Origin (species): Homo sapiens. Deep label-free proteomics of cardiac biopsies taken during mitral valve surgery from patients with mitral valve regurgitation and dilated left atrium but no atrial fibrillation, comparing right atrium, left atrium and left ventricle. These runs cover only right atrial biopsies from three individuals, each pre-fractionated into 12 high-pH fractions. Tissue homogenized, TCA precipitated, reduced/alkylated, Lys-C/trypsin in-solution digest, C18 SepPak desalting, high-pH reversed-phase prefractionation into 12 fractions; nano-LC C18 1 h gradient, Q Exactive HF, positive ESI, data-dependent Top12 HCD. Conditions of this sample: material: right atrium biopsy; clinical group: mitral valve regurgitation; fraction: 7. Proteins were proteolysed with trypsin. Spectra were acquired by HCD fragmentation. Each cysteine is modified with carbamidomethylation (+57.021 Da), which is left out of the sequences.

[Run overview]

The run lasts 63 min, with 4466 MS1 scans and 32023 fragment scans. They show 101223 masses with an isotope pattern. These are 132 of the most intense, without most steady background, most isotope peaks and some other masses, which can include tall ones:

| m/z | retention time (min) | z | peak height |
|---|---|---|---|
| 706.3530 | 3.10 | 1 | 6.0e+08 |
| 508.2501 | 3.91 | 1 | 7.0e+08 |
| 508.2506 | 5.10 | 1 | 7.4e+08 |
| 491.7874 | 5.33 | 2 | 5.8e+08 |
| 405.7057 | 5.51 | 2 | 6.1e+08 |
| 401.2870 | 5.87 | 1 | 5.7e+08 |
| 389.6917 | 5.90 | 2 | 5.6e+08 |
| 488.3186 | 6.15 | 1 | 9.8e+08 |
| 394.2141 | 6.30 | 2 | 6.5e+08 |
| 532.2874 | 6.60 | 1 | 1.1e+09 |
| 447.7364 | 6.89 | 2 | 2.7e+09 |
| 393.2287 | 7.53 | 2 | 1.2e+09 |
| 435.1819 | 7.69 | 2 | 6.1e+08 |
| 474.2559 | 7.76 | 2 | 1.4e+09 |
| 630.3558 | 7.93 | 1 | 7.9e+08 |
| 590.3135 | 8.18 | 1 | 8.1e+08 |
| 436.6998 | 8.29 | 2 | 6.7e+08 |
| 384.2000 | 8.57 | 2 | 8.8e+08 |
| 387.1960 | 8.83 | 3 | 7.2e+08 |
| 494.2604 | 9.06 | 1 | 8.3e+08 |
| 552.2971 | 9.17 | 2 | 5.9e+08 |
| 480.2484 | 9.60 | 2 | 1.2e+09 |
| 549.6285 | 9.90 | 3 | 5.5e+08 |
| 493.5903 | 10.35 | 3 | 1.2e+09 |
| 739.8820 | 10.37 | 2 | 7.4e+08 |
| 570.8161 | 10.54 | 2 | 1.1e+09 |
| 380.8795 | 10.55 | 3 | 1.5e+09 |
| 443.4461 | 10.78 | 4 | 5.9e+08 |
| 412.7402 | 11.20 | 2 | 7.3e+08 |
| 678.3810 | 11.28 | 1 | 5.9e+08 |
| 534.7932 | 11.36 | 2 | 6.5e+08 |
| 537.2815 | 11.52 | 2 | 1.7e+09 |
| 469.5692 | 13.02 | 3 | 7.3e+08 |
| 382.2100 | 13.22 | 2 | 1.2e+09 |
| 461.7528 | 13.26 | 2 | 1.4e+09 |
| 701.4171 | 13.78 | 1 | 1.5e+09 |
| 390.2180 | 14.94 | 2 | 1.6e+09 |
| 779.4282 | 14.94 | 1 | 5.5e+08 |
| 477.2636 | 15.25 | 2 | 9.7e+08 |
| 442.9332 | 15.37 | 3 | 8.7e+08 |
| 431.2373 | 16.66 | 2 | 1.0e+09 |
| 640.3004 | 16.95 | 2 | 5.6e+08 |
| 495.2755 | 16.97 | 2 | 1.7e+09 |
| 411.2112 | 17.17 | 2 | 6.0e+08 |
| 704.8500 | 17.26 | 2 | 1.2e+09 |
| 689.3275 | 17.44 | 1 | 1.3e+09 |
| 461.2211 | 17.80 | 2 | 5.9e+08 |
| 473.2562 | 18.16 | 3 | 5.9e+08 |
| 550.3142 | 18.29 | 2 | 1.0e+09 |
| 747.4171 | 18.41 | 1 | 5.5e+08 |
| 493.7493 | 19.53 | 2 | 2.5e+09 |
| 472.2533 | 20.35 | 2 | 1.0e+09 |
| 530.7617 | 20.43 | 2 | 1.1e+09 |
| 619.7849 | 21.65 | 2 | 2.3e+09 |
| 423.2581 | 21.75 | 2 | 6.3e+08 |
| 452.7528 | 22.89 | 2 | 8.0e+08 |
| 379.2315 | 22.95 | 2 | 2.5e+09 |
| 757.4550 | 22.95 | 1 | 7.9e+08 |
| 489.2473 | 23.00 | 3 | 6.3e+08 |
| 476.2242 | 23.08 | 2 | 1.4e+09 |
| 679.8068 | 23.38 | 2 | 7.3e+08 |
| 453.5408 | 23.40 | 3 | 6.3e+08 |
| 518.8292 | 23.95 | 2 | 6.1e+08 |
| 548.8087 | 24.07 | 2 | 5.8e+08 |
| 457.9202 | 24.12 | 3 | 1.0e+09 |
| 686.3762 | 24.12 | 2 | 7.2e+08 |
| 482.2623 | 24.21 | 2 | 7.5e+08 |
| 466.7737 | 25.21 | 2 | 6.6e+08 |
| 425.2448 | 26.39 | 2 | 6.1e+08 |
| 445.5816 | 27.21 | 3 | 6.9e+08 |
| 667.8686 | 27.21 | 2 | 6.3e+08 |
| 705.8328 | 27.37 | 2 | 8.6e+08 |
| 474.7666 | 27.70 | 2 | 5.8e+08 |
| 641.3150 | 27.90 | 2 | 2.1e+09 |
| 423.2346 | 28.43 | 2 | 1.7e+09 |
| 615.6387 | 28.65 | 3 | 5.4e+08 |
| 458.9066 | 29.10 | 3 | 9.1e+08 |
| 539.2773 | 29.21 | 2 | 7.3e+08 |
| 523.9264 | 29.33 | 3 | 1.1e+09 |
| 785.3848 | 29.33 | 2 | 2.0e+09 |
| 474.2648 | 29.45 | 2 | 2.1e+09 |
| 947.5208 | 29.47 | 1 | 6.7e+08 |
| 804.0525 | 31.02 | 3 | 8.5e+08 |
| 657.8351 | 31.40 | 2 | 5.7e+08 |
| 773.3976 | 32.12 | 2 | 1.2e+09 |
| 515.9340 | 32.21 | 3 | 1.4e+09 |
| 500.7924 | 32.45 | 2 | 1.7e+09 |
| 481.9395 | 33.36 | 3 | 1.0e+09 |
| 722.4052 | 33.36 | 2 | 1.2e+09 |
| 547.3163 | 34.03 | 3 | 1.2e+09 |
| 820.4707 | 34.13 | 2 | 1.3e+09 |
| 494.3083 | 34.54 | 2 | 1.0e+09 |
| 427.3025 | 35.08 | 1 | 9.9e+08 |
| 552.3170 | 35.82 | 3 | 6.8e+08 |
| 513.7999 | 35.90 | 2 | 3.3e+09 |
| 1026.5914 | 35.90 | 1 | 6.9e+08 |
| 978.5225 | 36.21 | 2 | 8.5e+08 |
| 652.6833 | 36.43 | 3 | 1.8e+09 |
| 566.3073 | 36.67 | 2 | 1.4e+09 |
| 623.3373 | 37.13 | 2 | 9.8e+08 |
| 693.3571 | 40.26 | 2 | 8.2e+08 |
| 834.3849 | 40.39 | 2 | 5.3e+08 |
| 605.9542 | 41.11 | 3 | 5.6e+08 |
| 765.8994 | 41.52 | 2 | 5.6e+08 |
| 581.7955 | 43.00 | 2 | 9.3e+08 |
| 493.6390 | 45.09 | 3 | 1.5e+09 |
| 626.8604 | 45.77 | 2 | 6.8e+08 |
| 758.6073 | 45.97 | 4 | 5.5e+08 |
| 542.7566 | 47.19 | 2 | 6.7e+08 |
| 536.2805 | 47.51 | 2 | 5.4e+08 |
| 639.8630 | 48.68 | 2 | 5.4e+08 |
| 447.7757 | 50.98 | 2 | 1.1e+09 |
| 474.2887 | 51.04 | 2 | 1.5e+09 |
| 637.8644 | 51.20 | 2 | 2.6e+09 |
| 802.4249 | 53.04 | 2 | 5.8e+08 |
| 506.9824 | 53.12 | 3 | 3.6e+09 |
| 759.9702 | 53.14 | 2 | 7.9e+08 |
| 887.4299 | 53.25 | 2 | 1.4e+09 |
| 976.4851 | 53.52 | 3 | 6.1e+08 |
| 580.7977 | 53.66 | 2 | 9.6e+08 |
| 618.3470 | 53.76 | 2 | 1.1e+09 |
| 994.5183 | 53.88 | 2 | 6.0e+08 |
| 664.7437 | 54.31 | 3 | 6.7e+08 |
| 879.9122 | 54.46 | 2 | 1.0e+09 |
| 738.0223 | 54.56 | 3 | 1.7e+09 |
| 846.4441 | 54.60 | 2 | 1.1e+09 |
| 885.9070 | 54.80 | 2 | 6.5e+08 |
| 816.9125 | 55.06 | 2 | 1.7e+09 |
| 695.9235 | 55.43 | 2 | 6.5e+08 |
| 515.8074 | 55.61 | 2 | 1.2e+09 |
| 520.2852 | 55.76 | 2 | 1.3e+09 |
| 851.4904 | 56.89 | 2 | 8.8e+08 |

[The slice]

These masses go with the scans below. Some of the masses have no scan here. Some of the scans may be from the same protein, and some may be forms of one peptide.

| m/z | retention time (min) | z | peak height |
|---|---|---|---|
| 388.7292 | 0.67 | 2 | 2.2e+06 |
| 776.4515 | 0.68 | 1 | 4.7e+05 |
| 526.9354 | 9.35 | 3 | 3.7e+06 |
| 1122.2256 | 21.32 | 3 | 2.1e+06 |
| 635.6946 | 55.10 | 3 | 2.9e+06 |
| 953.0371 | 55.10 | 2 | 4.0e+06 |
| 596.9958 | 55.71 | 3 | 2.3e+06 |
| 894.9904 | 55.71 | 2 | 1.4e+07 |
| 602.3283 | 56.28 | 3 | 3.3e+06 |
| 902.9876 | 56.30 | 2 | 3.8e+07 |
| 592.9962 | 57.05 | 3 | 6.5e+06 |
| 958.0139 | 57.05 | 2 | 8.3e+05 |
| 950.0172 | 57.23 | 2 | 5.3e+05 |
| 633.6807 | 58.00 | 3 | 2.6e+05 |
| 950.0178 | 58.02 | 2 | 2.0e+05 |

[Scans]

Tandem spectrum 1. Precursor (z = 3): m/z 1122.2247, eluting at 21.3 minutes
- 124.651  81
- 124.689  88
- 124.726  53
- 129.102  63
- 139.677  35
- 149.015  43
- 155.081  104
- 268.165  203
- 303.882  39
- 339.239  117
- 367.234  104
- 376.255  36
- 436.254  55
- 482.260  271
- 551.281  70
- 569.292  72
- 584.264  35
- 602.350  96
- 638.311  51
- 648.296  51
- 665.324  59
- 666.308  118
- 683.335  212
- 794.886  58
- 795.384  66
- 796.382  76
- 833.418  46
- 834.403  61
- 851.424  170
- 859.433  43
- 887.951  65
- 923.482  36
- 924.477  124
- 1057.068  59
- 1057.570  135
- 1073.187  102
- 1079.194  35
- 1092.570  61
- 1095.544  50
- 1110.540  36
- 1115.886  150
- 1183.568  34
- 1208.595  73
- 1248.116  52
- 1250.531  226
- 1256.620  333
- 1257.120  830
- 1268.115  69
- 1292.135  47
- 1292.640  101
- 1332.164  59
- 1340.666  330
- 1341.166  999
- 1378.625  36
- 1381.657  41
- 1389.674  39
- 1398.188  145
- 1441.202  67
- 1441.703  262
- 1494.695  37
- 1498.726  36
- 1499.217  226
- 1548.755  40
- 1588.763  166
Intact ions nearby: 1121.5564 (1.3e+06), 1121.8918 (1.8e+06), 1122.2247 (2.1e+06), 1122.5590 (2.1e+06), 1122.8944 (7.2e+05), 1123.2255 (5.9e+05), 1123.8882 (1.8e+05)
Ion assignments: 129.102 is y1-H2O, 155.081 is b2, 268.165 is b3, 339.239 is a4, 367.234 is b4, 376.255 is y3, 482.260 is b5, 551.281 is b6-H2O, 569.292 is b6, 602.350 is y5, 665.324 is b7-H2O, 666.308 is b7-NH3, 683.335 is b7, 794.886 is y13++, 795.384 is y13++ 13C, 833.418 is y7, 834.403 is b9-NH3, 851.424 is b9, 887.951 is b17++, 1057.068 is b20++, 1057.570 is b20++ 13C, 1115.886 is parent-NH3+++, 1248.116 is y21-NH3++, 1250.531 is y10, 1256.620 is y21++, 1257.120 is b23-NH3++, 1292.135 is y22++, 1292.640 is b24-NH3++, 1332.164 is y23-NH3++, 1340.666 is y23++, 1341.166 is y23++ 13C, 1378.625 is y11, 1389.674 is b14, 1441.202 is y25++, 1441.703 is y25++ 13C, 1498.726 is y26++, 1499.217 is y26++ 13C, 1588.763 is y13
Sequence: PGLVDSNPAPPESQEKKPLKPCCACPETKK isolated at M+2 (confidence 0.90); or PGLVDSNPAPPESQ[+0.9840]EKKPLKPCCACPETKK isolated at M+1 (confidence 0.10)
Deamidation and a 13C precursor both add about 1 Da.
From: Cytochrome c oxidase copper chaperone (COX17, Q14061)

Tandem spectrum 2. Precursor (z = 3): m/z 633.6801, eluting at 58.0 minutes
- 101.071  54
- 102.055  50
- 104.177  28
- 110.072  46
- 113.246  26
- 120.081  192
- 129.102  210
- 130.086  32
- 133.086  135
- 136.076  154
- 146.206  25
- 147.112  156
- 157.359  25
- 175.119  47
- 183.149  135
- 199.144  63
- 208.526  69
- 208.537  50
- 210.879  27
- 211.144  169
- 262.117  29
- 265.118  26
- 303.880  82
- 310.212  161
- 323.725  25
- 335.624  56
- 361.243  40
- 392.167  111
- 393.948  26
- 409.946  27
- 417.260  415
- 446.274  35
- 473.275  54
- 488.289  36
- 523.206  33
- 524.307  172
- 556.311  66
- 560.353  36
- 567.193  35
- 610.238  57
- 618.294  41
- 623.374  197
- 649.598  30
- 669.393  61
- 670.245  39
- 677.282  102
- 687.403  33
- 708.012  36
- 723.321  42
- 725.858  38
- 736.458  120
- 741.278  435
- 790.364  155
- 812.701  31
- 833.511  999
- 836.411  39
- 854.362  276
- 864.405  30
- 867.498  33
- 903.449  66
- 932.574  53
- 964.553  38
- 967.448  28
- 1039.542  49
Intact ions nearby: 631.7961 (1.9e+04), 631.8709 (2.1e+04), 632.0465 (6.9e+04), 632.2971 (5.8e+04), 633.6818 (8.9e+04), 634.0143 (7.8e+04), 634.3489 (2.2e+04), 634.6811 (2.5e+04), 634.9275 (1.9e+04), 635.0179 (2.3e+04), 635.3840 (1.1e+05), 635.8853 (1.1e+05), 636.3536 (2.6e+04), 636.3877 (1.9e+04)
Ion assignments: 129.102 is y1-H2O, 130.086 is y1-NH3, 136.076 is immonium Y, 147.112 is y1, 183.149 is internal PL-CO, 211.144 is internal PL, 265.118 is internal YT, 310.212 is internal LVP, 361.243 is y3, 392.167 is b3, 417.260 is y7++, 473.275 is internal PLVY, 523.206 is b4, 524.307 is y4, 623.374 is y5, 670.245 is b5, 677.282 is b6-CH4SO, 687.403 is internal PLVYTI, 736.458 is y6, 741.278 is b6, 790.364 is b7-CH4SO, 833.511 is y7, 854.362 is b7, 903.449 is b8-CH4SO, 932.574 is y8, 967.448 is b8
Sequence: MLM[+15.9949]MM[+15.9949]ALLVPLVYTIK (confidence 0.55); or M[+15.9949]LMMM[+15.9949]ALLVPLVYTIK (confidence 0.30)
Same sequence; the site is what is uncertain.
From: Cytochrome c1, heme protein, mitochondrial (CYC1, P08574)

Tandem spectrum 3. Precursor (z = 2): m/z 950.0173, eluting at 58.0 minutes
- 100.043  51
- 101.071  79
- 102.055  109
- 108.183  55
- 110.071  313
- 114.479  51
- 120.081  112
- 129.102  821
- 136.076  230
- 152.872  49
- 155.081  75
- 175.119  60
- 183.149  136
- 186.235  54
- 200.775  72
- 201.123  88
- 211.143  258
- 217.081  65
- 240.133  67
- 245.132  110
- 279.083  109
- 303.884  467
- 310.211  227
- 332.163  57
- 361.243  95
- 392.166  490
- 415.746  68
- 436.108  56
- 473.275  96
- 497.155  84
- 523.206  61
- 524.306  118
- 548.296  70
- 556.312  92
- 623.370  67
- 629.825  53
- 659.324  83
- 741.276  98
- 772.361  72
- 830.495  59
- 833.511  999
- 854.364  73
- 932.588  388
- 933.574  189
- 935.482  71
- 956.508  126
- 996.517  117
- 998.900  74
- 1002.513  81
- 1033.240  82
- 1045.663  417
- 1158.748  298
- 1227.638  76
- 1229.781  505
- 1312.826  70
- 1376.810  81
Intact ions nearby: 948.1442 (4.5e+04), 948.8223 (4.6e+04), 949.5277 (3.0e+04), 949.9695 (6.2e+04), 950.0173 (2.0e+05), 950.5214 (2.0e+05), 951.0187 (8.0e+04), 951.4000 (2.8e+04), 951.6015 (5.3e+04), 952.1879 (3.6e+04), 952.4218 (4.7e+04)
Ion assignments: 129.102 is y1-H2O, 136.076 is immonium Y, 183.149 is internal PL-CO, 211.143 is internal PL, 245.132 is b2, 279.083 is internal M[+15.9949]M, 310.211 is internal LVP, 332.163 is internal M[+15.9949]AL, 361.243 is y3, 392.166 is b3, 473.275 is internal PLVY, 497.155 is internal M[+15.9949]MM[+15.9949]A, 523.206 is b4, 524.306 is y4, 623.370 is y5, 741.276 is b6, 833.511 is y7, 854.364 is b7, 932.588 is y8, 1002.513 is b9-CH4SO, 1045.663 is y9, 1158.748 is y10, 1229.781 is y11, 1312.826 is y12-CH4SO, 1376.810 is y12
Sequence: MLM[+15.9949]MM[+15.9949]ALLVPLVYTIK (confidence 0.90)
From: Cytochrome c1, heme protein, mitochondrial (CYC1, P08574)

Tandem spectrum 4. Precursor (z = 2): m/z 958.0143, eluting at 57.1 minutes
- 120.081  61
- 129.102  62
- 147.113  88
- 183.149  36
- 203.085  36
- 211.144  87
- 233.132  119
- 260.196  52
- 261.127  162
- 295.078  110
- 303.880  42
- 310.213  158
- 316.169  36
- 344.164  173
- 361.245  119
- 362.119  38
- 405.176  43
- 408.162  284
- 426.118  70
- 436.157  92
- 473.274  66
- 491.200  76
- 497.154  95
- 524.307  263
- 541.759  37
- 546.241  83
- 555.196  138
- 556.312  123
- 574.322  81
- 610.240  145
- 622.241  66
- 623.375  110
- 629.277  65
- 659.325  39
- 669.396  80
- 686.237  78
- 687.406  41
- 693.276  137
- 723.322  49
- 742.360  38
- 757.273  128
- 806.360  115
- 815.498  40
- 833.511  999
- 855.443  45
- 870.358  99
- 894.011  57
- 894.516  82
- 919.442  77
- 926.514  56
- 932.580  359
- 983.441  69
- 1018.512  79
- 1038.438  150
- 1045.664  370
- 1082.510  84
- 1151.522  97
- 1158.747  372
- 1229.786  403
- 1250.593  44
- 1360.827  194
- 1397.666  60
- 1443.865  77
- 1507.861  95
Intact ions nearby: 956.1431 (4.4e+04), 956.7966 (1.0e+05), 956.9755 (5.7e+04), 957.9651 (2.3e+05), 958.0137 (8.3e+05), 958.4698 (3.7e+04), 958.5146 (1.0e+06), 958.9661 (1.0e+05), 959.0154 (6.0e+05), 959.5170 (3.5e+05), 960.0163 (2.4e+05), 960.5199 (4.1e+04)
Relative to scan 3, the neutral mass is about 15.99 Da heavier. Recurring here: scan 3's y3, y4, y5, y7, y8, y9, y10 and y11. Shifted by that mass: that scan's b3 to 408.162, b6 to 757.273, b7 to 870.358.
Ion assignments: 129.102 is y1-H2O, 147.113 is y1, 183.149 is internal PL-CO, 203.085 is internal MA, 211.144 is internal PL, 260.196 is y2, 310.213 is internal LVP, 316.169 is internal MAL, 361.245 is y3, 408.162 is b3, 473.274 is internal PLVY, 491.200 is b4-CH4SO, 524.307 is y4, 555.196 is b4, 574.322 is internal PLVYT, 622.241 is b5-CH4SO, 623.375 is y5, 686.237 is b5, 687.406 is internal PLVYTI, 693.276 is b6-CH4SO, 757.273 is b6, 806.360 is b7-CH4SO, 815.498 is y7-H2O, 833.511 is y7, 870.358 is b7, 919.442 is b8-CH4SO, 932.580 is y8, 983.441 is b8, 1018.512 is b9-CH4SO, 1045.664 is y9, 1082.510 is b9, 1158.747 is y10, 1229.786 is y11, 1360.827 is y12, 1443.865 is y13-CH4SO, 1507.861 is y13
Sequence: MLM[+31.9898]M[+15.9949]MALLVPLVYTIK (confidence 0.70); or M[+31.9898]LMM[+15.9949]MALLVPLVYTIK (confidence 0.15)
Same sequence; the site is what is uncertain.
From: Cytochrome c1, heme protein, mitochondrial (CYC1, P08574)

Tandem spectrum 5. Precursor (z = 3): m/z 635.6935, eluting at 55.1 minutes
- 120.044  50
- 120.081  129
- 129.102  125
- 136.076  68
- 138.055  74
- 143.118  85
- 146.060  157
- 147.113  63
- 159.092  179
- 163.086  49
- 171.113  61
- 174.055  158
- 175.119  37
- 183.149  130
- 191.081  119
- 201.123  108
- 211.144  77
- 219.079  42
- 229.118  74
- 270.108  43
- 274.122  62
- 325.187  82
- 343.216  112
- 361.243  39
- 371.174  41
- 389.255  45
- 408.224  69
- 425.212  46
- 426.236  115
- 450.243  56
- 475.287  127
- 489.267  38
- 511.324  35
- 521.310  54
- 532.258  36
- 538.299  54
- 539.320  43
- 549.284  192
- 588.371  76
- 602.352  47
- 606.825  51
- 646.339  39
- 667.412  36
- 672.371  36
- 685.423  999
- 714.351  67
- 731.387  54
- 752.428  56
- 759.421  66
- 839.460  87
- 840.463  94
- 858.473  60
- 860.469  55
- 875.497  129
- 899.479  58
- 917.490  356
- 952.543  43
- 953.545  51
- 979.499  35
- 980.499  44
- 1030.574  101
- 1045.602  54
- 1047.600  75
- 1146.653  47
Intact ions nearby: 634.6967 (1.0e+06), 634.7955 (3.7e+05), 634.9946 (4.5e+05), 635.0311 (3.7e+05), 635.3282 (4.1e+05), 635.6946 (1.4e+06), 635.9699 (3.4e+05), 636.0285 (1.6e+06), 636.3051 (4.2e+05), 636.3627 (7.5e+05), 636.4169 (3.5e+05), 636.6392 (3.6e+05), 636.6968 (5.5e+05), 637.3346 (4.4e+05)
Ion assignments: 120.081 is immonium F, 129.102 is y1-H2O, 143.118 is internal GL-CO, 147.113 is y1, 159.092 is immonium W, 171.113 is internal GL, 183.149 is internal PL-CO, 211.144 is internal PL, 274.122 is internal IC, 325.187 is internal PIN, 343.216 is y6++, 361.243 is y3, 371.174 is internal ICP, 389.255 is b3, 426.236 is internal PINT, 450.243 is b8-H2O++, 475.287 is y4, 532.258 is b4-NH3, 539.320 is internal PINTL, 549.284 is b4, 588.371 is y5, 646.339 is b5, 667.412 is y6-H2O, 672.371 is internal PLTGLW[+3.9949], 685.423 is y6, 759.421 is b6, 858.473 is y7-NH3, 860.469 is b7, 875.497 is y7, 899.479 is b8-H2O, 917.490 is b8, 1030.574 is b9, 1045.602 is y9, 1146.653 is y10
Sequence: KFICPLTGLW[+3.9949]PINTLK (confidence 0.90)
From: Beta-2-glycoprotein 1 (APOH, P02749)

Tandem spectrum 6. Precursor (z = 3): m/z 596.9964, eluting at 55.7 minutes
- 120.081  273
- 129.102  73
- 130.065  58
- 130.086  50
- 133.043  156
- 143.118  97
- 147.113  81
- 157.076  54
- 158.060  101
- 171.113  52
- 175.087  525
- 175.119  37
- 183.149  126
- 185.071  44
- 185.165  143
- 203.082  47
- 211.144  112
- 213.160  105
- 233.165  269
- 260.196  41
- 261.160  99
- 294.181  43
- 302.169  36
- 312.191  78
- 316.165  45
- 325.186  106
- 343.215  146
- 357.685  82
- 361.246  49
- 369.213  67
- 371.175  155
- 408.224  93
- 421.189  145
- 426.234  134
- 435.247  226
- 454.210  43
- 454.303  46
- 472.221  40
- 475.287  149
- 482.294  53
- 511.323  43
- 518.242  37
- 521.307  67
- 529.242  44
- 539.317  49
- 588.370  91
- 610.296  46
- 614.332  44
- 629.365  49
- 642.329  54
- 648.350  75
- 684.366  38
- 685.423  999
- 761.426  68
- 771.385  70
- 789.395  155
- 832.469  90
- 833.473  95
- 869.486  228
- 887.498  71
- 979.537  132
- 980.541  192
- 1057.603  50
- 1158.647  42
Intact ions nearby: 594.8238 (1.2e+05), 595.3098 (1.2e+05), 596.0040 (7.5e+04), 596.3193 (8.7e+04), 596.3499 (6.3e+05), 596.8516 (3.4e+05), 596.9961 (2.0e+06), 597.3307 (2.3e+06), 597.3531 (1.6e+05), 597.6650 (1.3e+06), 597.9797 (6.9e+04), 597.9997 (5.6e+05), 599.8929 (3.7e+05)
Against scan 5, the neutral mass is about 116.09 Da lighter. Recurring here: that scan's y1, y3, y4, y5, y6 and y6++.
Ion assignments: 120.081 is immonium F, 129.102 is y1-H2O, 130.086 is y1-NH3, 133.043 is immonium C(cam), 143.118 is internal GL-CO, 147.113 is y1, 171.113 is internal GL, 183.149 is internal PL-CO, 211.144 is internal PL, 233.165 is a2, 260.196 is y2, 261.160 is b2, 294.181 is internal PLT-H2O, 312.191 is internal PLT, 316.165 is internal LW[+15.9949], 325.186 is internal PIN, 343.215 is y6++, 361.246 is y3, 369.213 is internal PLTG, 371.175 is internal ICP, 421.189 is b3, 426.234 is internal PINT, 435.247 is y7-H2O++, 472.221 is internal CPLT, 475.287 is y4, 482.294 is internal PLTGL, 518.242 is b4, 539.317 is internal PINTL, 588.370 is y5, 684.366 is internal PLTGLW[+15.9949], 685.423 is y6, 771.385 is b7-H2O, 789.395 is b7, 869.486 is y7-H2O, 887.498 is y7, 1057.603 is y9, 1158.647 is y10
Sequence: FICPLTGLW[+15.9949]PINTLK (confidence 0.90)
From: Beta-2-glycoprotein 1 (APOH, P02749)

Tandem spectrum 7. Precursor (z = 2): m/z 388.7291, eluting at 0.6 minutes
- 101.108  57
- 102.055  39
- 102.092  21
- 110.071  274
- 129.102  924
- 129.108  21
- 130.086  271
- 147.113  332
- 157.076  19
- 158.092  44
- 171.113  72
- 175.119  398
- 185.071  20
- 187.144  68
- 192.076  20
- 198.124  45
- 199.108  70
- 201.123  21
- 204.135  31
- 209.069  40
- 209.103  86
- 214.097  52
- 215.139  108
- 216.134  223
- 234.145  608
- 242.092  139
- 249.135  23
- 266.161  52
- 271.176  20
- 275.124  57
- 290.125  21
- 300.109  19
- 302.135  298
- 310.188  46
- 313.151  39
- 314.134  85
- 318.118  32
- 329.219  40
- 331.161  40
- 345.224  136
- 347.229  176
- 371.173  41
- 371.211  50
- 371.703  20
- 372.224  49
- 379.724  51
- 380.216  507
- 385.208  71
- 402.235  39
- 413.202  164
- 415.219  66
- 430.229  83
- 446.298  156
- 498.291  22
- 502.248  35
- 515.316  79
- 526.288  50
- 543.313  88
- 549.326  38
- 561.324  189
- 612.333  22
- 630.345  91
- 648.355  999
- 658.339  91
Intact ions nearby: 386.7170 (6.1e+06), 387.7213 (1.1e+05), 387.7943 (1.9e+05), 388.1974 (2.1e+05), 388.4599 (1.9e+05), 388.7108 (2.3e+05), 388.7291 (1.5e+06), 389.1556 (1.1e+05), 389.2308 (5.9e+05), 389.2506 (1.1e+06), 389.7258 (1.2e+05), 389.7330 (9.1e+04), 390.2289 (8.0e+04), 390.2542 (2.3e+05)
Ion assignments: 101.108 is a1, 129.102 is y1-H2O, 130.086 is y1-NH3, 147.113 is y1, 198.124 is b2-H2O, 199.108 is b2-NH3, 201.123 is internal IS, 215.139 is y4-NH3++, 216.134 is b2, 234.145 is y2, 302.135 is internal SDV, 313.151 is b3-H2O, 314.134 is b3-NH3, 329.219 is y3-H2O, 331.161 is b3, 347.229 is y3, 379.724 is parent-H2O++, 380.216 is parent-NH3++, 402.235 is a4, 413.202 is b4-NH3, 415.219 is internal SDVI, 430.229 is b4, 446.298 is y4, 515.316 is a5, 526.288 is b5-NH3, 543.313 is b5, 561.324 is y5, 612.333 is b6-H2O, 630.345 is b6, 648.355 is y6
Sequence: KSDVISK (confidence 0.99)
From: Coenzyme Q-binding protein COQ10 homolog B, mitochondrial (COQ10B, Q9H8M1)

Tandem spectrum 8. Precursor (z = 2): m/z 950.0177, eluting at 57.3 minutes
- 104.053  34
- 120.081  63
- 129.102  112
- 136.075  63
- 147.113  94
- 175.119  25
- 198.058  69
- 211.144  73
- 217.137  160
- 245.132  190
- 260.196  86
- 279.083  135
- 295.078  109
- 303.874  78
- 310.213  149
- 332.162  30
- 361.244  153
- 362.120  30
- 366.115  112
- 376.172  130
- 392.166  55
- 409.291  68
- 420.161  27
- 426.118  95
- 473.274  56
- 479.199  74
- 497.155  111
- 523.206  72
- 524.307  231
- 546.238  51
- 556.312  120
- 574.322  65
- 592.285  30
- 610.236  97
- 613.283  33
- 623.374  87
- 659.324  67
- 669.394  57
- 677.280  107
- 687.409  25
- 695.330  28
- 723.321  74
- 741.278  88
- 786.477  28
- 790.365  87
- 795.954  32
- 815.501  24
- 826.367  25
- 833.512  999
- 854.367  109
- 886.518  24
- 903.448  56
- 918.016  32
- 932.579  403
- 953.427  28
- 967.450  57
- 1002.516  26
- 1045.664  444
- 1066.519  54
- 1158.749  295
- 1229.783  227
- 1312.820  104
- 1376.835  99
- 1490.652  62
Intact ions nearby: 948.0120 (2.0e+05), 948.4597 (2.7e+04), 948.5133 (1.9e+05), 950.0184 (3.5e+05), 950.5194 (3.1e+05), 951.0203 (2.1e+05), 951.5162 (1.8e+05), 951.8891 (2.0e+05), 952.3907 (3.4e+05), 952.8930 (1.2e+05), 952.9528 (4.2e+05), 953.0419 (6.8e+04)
Same precursor as scan 3. A modification may sit on another residue here, which would move the fragments between the two sites. The peaks in common include that scan's y3, y4, y5, y7, y8, y9, y10 and y11.
Ion assignments: 104.053 is immonium M, 129.102 is y1-H2O, 136.075 is immonium Y, 147.113 is y1, 211.144 is internal PL, 217.137 is a2, 245.132 is b2, 260.196 is y2, 279.083 is internal MM[+15.9949], 295.078 is internal M[+15.9949]M[+15.9949], 310.213 is internal LVP, 332.162 is internal M[+15.9949]AL, 361.244 is y3, 366.115 is internal M[+15.9949]M[+15.9949]A, 376.172 is b3, 392.166 is internal LMM[+15.9949], 426.118 is internal MM[+15.9949]M[+15.9949], 473.274 is internal PLVY, 479.199 is internal M[+15.9949]M[+15.9949]AL, 497.155 is internal MM[+15.9949]M[+15.9949]A, 523.206 is b4, 524.307 is y4, 574.322 is internal PLVYT, 623.374 is y5, 677.280 is b6-CH4SO, 687.409 is internal PLVYTI, 741.278 is b6, 790.365 is b7-CH4SO, 815.501 is y7-H2O, 826.367 is a7, 833.512 is y7, 854.367 is b7, 903.448 is b8-CH4SO, 918.016 is parent-CH4SO++, 932.579 is y8, 967.450 is b8, 1002.516 is b9-CH4SO, 1045.664 is y9, 1066.519 is b9, 1158.749 is y10, 1229.783 is y11, 1312.820 is y12-CH4SO
Sequence: MLMM[+15.9949]M[+15.9949]ALLVPLVYTIK (confidence 0.65); or MLM[+15.9949]MM[+15.9949]ALLVPLVYTIK (confidence 0.35)
Same sequence; the site is what is uncertain.
From: Cytochrome c1, heme protein, mitochondrial (CYC1, P08574)

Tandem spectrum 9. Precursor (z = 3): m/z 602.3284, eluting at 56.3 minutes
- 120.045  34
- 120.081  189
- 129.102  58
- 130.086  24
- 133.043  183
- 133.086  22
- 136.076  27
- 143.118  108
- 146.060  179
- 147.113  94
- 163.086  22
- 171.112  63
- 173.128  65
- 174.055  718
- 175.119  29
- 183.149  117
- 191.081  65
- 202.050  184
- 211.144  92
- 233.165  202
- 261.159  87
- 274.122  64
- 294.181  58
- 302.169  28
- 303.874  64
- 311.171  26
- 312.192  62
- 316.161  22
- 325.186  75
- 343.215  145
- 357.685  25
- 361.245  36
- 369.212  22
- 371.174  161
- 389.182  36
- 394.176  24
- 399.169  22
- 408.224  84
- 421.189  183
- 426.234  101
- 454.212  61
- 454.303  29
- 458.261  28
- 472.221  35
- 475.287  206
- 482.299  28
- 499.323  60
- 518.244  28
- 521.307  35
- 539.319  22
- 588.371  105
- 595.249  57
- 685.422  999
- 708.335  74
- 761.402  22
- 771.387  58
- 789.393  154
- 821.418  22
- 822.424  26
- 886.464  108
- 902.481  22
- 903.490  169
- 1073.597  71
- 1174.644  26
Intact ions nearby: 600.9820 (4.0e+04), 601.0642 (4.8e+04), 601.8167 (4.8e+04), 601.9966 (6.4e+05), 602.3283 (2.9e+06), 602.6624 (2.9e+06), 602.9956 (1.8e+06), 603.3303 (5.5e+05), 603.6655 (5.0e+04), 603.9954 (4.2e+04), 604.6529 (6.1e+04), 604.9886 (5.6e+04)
Relative to scan 6, the neutral mass is about 16.00 Da heavier. The peaks in common include scan 6's b4, b7, y1, y3, y4, y5, y6 and y6++. Shifted by that mass: scan 6's y7 to 903.490, y9 to 1073.597, y10 to 1174.644.
Ion assignments: 120.081 is immonium F, 129.102 is y1-H2O, 130.086 is y1-NH3, 133.043 is immonium C(cam), 143.118 is internal GL-CO, 147.113 is y1, 171.112 is internal GL, 183.149 is internal PL-CO, 211.144 is internal PL, 233.165 is a2, 261.159 is b2, 274.122 is internal IC, 294.181 is internal PLT-H2O, 312.192 is internal PLT, 325.186 is internal PIN, 343.215 is y6++, 361.245 is y3, 369.212 is internal PLTG, 371.174 is internal ICP, 389.182 is internal GLW[+31.9898], 421.189 is b3, 426.234 is internal PINT, 458.261 is y4-NH3, 472.221 is internal CPLT, 475.287 is y4, 482.299 is internal PLTGL, 518.244 is b4, 539.319 is internal PINTL, 588.371 is y5, 685.422 is y6, 761.402 is a7, 771.387 is b7-H2O, 789.393 is b7, 886.464 is y7-NH3, 902.481 is b8, 903.490 is y7, 1073.597 is y9, 1174.644 is y10
Sequence: FICPLTGLW[+31.9898]PINTLK (confidence 0.90)
From: Beta-2-glycoprotein 1 (APOH, P02749)

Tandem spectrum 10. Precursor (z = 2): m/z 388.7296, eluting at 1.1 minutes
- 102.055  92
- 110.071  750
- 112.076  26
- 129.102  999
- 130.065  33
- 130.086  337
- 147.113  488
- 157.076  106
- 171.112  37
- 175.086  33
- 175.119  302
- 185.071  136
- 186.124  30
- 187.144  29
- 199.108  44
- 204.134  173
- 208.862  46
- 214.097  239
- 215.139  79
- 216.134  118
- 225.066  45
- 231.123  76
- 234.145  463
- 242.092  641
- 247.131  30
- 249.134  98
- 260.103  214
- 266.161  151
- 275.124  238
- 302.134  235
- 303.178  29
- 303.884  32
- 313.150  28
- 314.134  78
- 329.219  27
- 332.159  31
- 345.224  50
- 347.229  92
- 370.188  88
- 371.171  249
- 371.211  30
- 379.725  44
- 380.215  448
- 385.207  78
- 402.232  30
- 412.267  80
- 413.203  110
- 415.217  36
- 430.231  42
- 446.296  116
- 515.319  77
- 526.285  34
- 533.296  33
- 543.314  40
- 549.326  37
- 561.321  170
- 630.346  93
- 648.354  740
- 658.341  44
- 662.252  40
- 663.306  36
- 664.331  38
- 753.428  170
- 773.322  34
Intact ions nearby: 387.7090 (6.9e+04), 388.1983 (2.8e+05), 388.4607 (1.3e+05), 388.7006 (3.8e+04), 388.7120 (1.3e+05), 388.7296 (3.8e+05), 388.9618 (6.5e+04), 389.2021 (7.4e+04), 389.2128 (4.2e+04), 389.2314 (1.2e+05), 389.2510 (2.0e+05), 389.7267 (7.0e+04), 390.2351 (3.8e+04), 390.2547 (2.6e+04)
The same precursor as scan 7. Recurring here: scan 7's b5, b6, y1, y2, y3, y4, y5 and y6.
Ion assignments: 129.102 is y1-H2O, 130.086 is y1-NH3, 147.113 is y1, 199.108 is b2-NH3, 215.139 is y4-NH3++, 216.134 is b2, 234.145 is y2, 302.134 is internal SDV, 313.150 is b3-H2O, 314.134 is b3-NH3, 329.219 is y3-H2O, 347.229 is y3, 379.725 is parent-H2O++, 380.215 is parent-NH3++, 402.232 is a4, 413.203 is b4-NH3, 415.217 is internal SDVI, 430.231 is b4, 446.296 is y4, 515.319 is a5, 526.285 is b5-NH3, 543.314 is b5, 561.321 is y5, 630.346 is b6, 648.354 is y6
Sequence: KSDVISK (confidence 0.99)
From: Coenzyme Q-binding protein COQ10 homolog B, mitochondrial (COQ10B, Q9H8M1)

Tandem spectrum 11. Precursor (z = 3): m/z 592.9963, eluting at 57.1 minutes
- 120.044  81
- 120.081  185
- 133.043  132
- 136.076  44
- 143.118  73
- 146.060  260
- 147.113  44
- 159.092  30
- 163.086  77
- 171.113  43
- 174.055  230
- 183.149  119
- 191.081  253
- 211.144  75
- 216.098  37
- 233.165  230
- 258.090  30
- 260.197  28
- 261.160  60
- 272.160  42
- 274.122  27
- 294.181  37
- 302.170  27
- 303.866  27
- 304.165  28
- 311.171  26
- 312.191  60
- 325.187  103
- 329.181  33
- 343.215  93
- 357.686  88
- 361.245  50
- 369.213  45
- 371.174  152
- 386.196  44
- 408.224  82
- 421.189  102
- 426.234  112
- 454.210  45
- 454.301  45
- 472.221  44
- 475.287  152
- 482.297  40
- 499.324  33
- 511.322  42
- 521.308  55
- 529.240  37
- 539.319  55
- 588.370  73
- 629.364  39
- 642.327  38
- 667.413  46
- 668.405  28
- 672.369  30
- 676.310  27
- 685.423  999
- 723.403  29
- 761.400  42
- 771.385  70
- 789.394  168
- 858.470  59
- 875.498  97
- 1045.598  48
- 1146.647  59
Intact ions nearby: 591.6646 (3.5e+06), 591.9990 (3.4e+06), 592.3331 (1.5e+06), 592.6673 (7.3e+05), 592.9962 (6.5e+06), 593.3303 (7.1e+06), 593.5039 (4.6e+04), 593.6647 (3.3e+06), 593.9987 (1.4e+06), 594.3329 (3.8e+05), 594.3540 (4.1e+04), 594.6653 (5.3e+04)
Compared with scan 5, this peptide measures about 128.09 Da lighter. The peaks in common include that scan's y3, y4, y5, y6, y6++, y7, y9 and y10. Shifted by that mass: that scan's b3 to 261.160 (b2 here), b4 to 421.189 (b3 here), b8 to 789.394 (b7 here).
Ion assignments: 120.081 is immonium F, 133.043 is immonium C(cam), 143.118 is internal GL-CO, 147.113 is y1, 159.092 is immonium W, 171.113 is internal GL, 183.149 is internal PL-CO, 211.144 is internal PL, 216.098 is internal NT, 233.165 is a2, 258.090 is internal CP, 260.197 is y2, 261.160 is b2, 272.160 is internal LTG, 274.122 is internal IC, 294.181 is internal PLT-H2O, 304.165 is internal LW[+3.9949], 311.171 is internal INT-H2O, 312.191 is internal PLT, 325.187 is internal PIN, 329.181 is internal INT, 343.215 is y6++, 361.245 is y3, 369.213 is internal PLTG, 371.174 is internal ICP, 421.189 is b3, 426.234 is internal PINT, 472.221 is internal CPLT, 475.287 is y4, 482.297 is internal PLTGL, 539.319 is internal PINTL, 588.370 is y5, 667.413 is y6-H2O, 672.369 is internal PLTGLW[+3.9949], 685.423 is y6, 761.400 is a7, 771.385 is b7-H2O, 789.394 is b7, 858.470 is y7-NH3, 875.498 is y7, 1045.598 is y9, 1146.647 is y10
Sequence: FICPLTGLW[+3.9949]PINTLK (confidence 0.90)
From: Beta-2-glycoprotein 1 (APOH, P02749)

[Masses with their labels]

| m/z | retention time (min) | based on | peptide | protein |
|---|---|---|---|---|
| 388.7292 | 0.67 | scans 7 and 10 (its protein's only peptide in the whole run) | KSDVISK | COQ10B (rests on one peptide) |
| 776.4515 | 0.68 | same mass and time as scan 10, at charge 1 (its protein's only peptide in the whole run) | KSDVISK | COQ10B (rests on one peptide) |
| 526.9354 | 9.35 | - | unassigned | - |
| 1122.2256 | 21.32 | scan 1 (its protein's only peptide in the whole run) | PGLVDSNPAPPESQEKKPLKPCCACPETKK isolated at M+2 | COX17 (rests on one peptide) |
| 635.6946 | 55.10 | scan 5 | KFICPLTGLW[+3.9949]PINTLK | APOH |
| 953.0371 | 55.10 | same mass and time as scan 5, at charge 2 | KFICPLTGLW[+3.9949]PINTLK | APOH |
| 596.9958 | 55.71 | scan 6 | FICPLTGLW[+15.9949]PINTLK | APOH |
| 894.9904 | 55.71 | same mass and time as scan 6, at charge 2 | FICPLTGLW[+15.9949]PINTLK | APOH |
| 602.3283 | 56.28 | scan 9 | FICPLTGLW[+31.9898]PINTLK | APOH |
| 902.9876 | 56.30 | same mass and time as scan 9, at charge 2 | FICPLTGLW[+31.9898]PINTLK | APOH |
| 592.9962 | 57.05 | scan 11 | FICPLTGLW[+3.9949]PINTLK | APOH |
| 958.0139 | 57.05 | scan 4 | MLM[+31.9898]M[+15.9949]MALLVPLVYTIK (site uncertain) | CYC1 |
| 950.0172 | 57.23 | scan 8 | MLMM[+15.9949]M[+15.9949]ALLVPLVYTIK (site uncertain) | CYC1 |
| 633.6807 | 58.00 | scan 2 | MLM[+15.9949]MM[+15.9949]ALLVPLVYTIK (site uncertain) | CYC1 |
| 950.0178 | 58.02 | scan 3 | MLM[+15.9949]MM[+15.9949]ALLVPLVYTIK | CYC1 |

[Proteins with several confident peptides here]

- Scans 5, 6, 9 and 11: 2 peptides of Beta-2-glycoprotein 1 (APOH, P02749). These scans cover residues 63-78 of its 345 residues.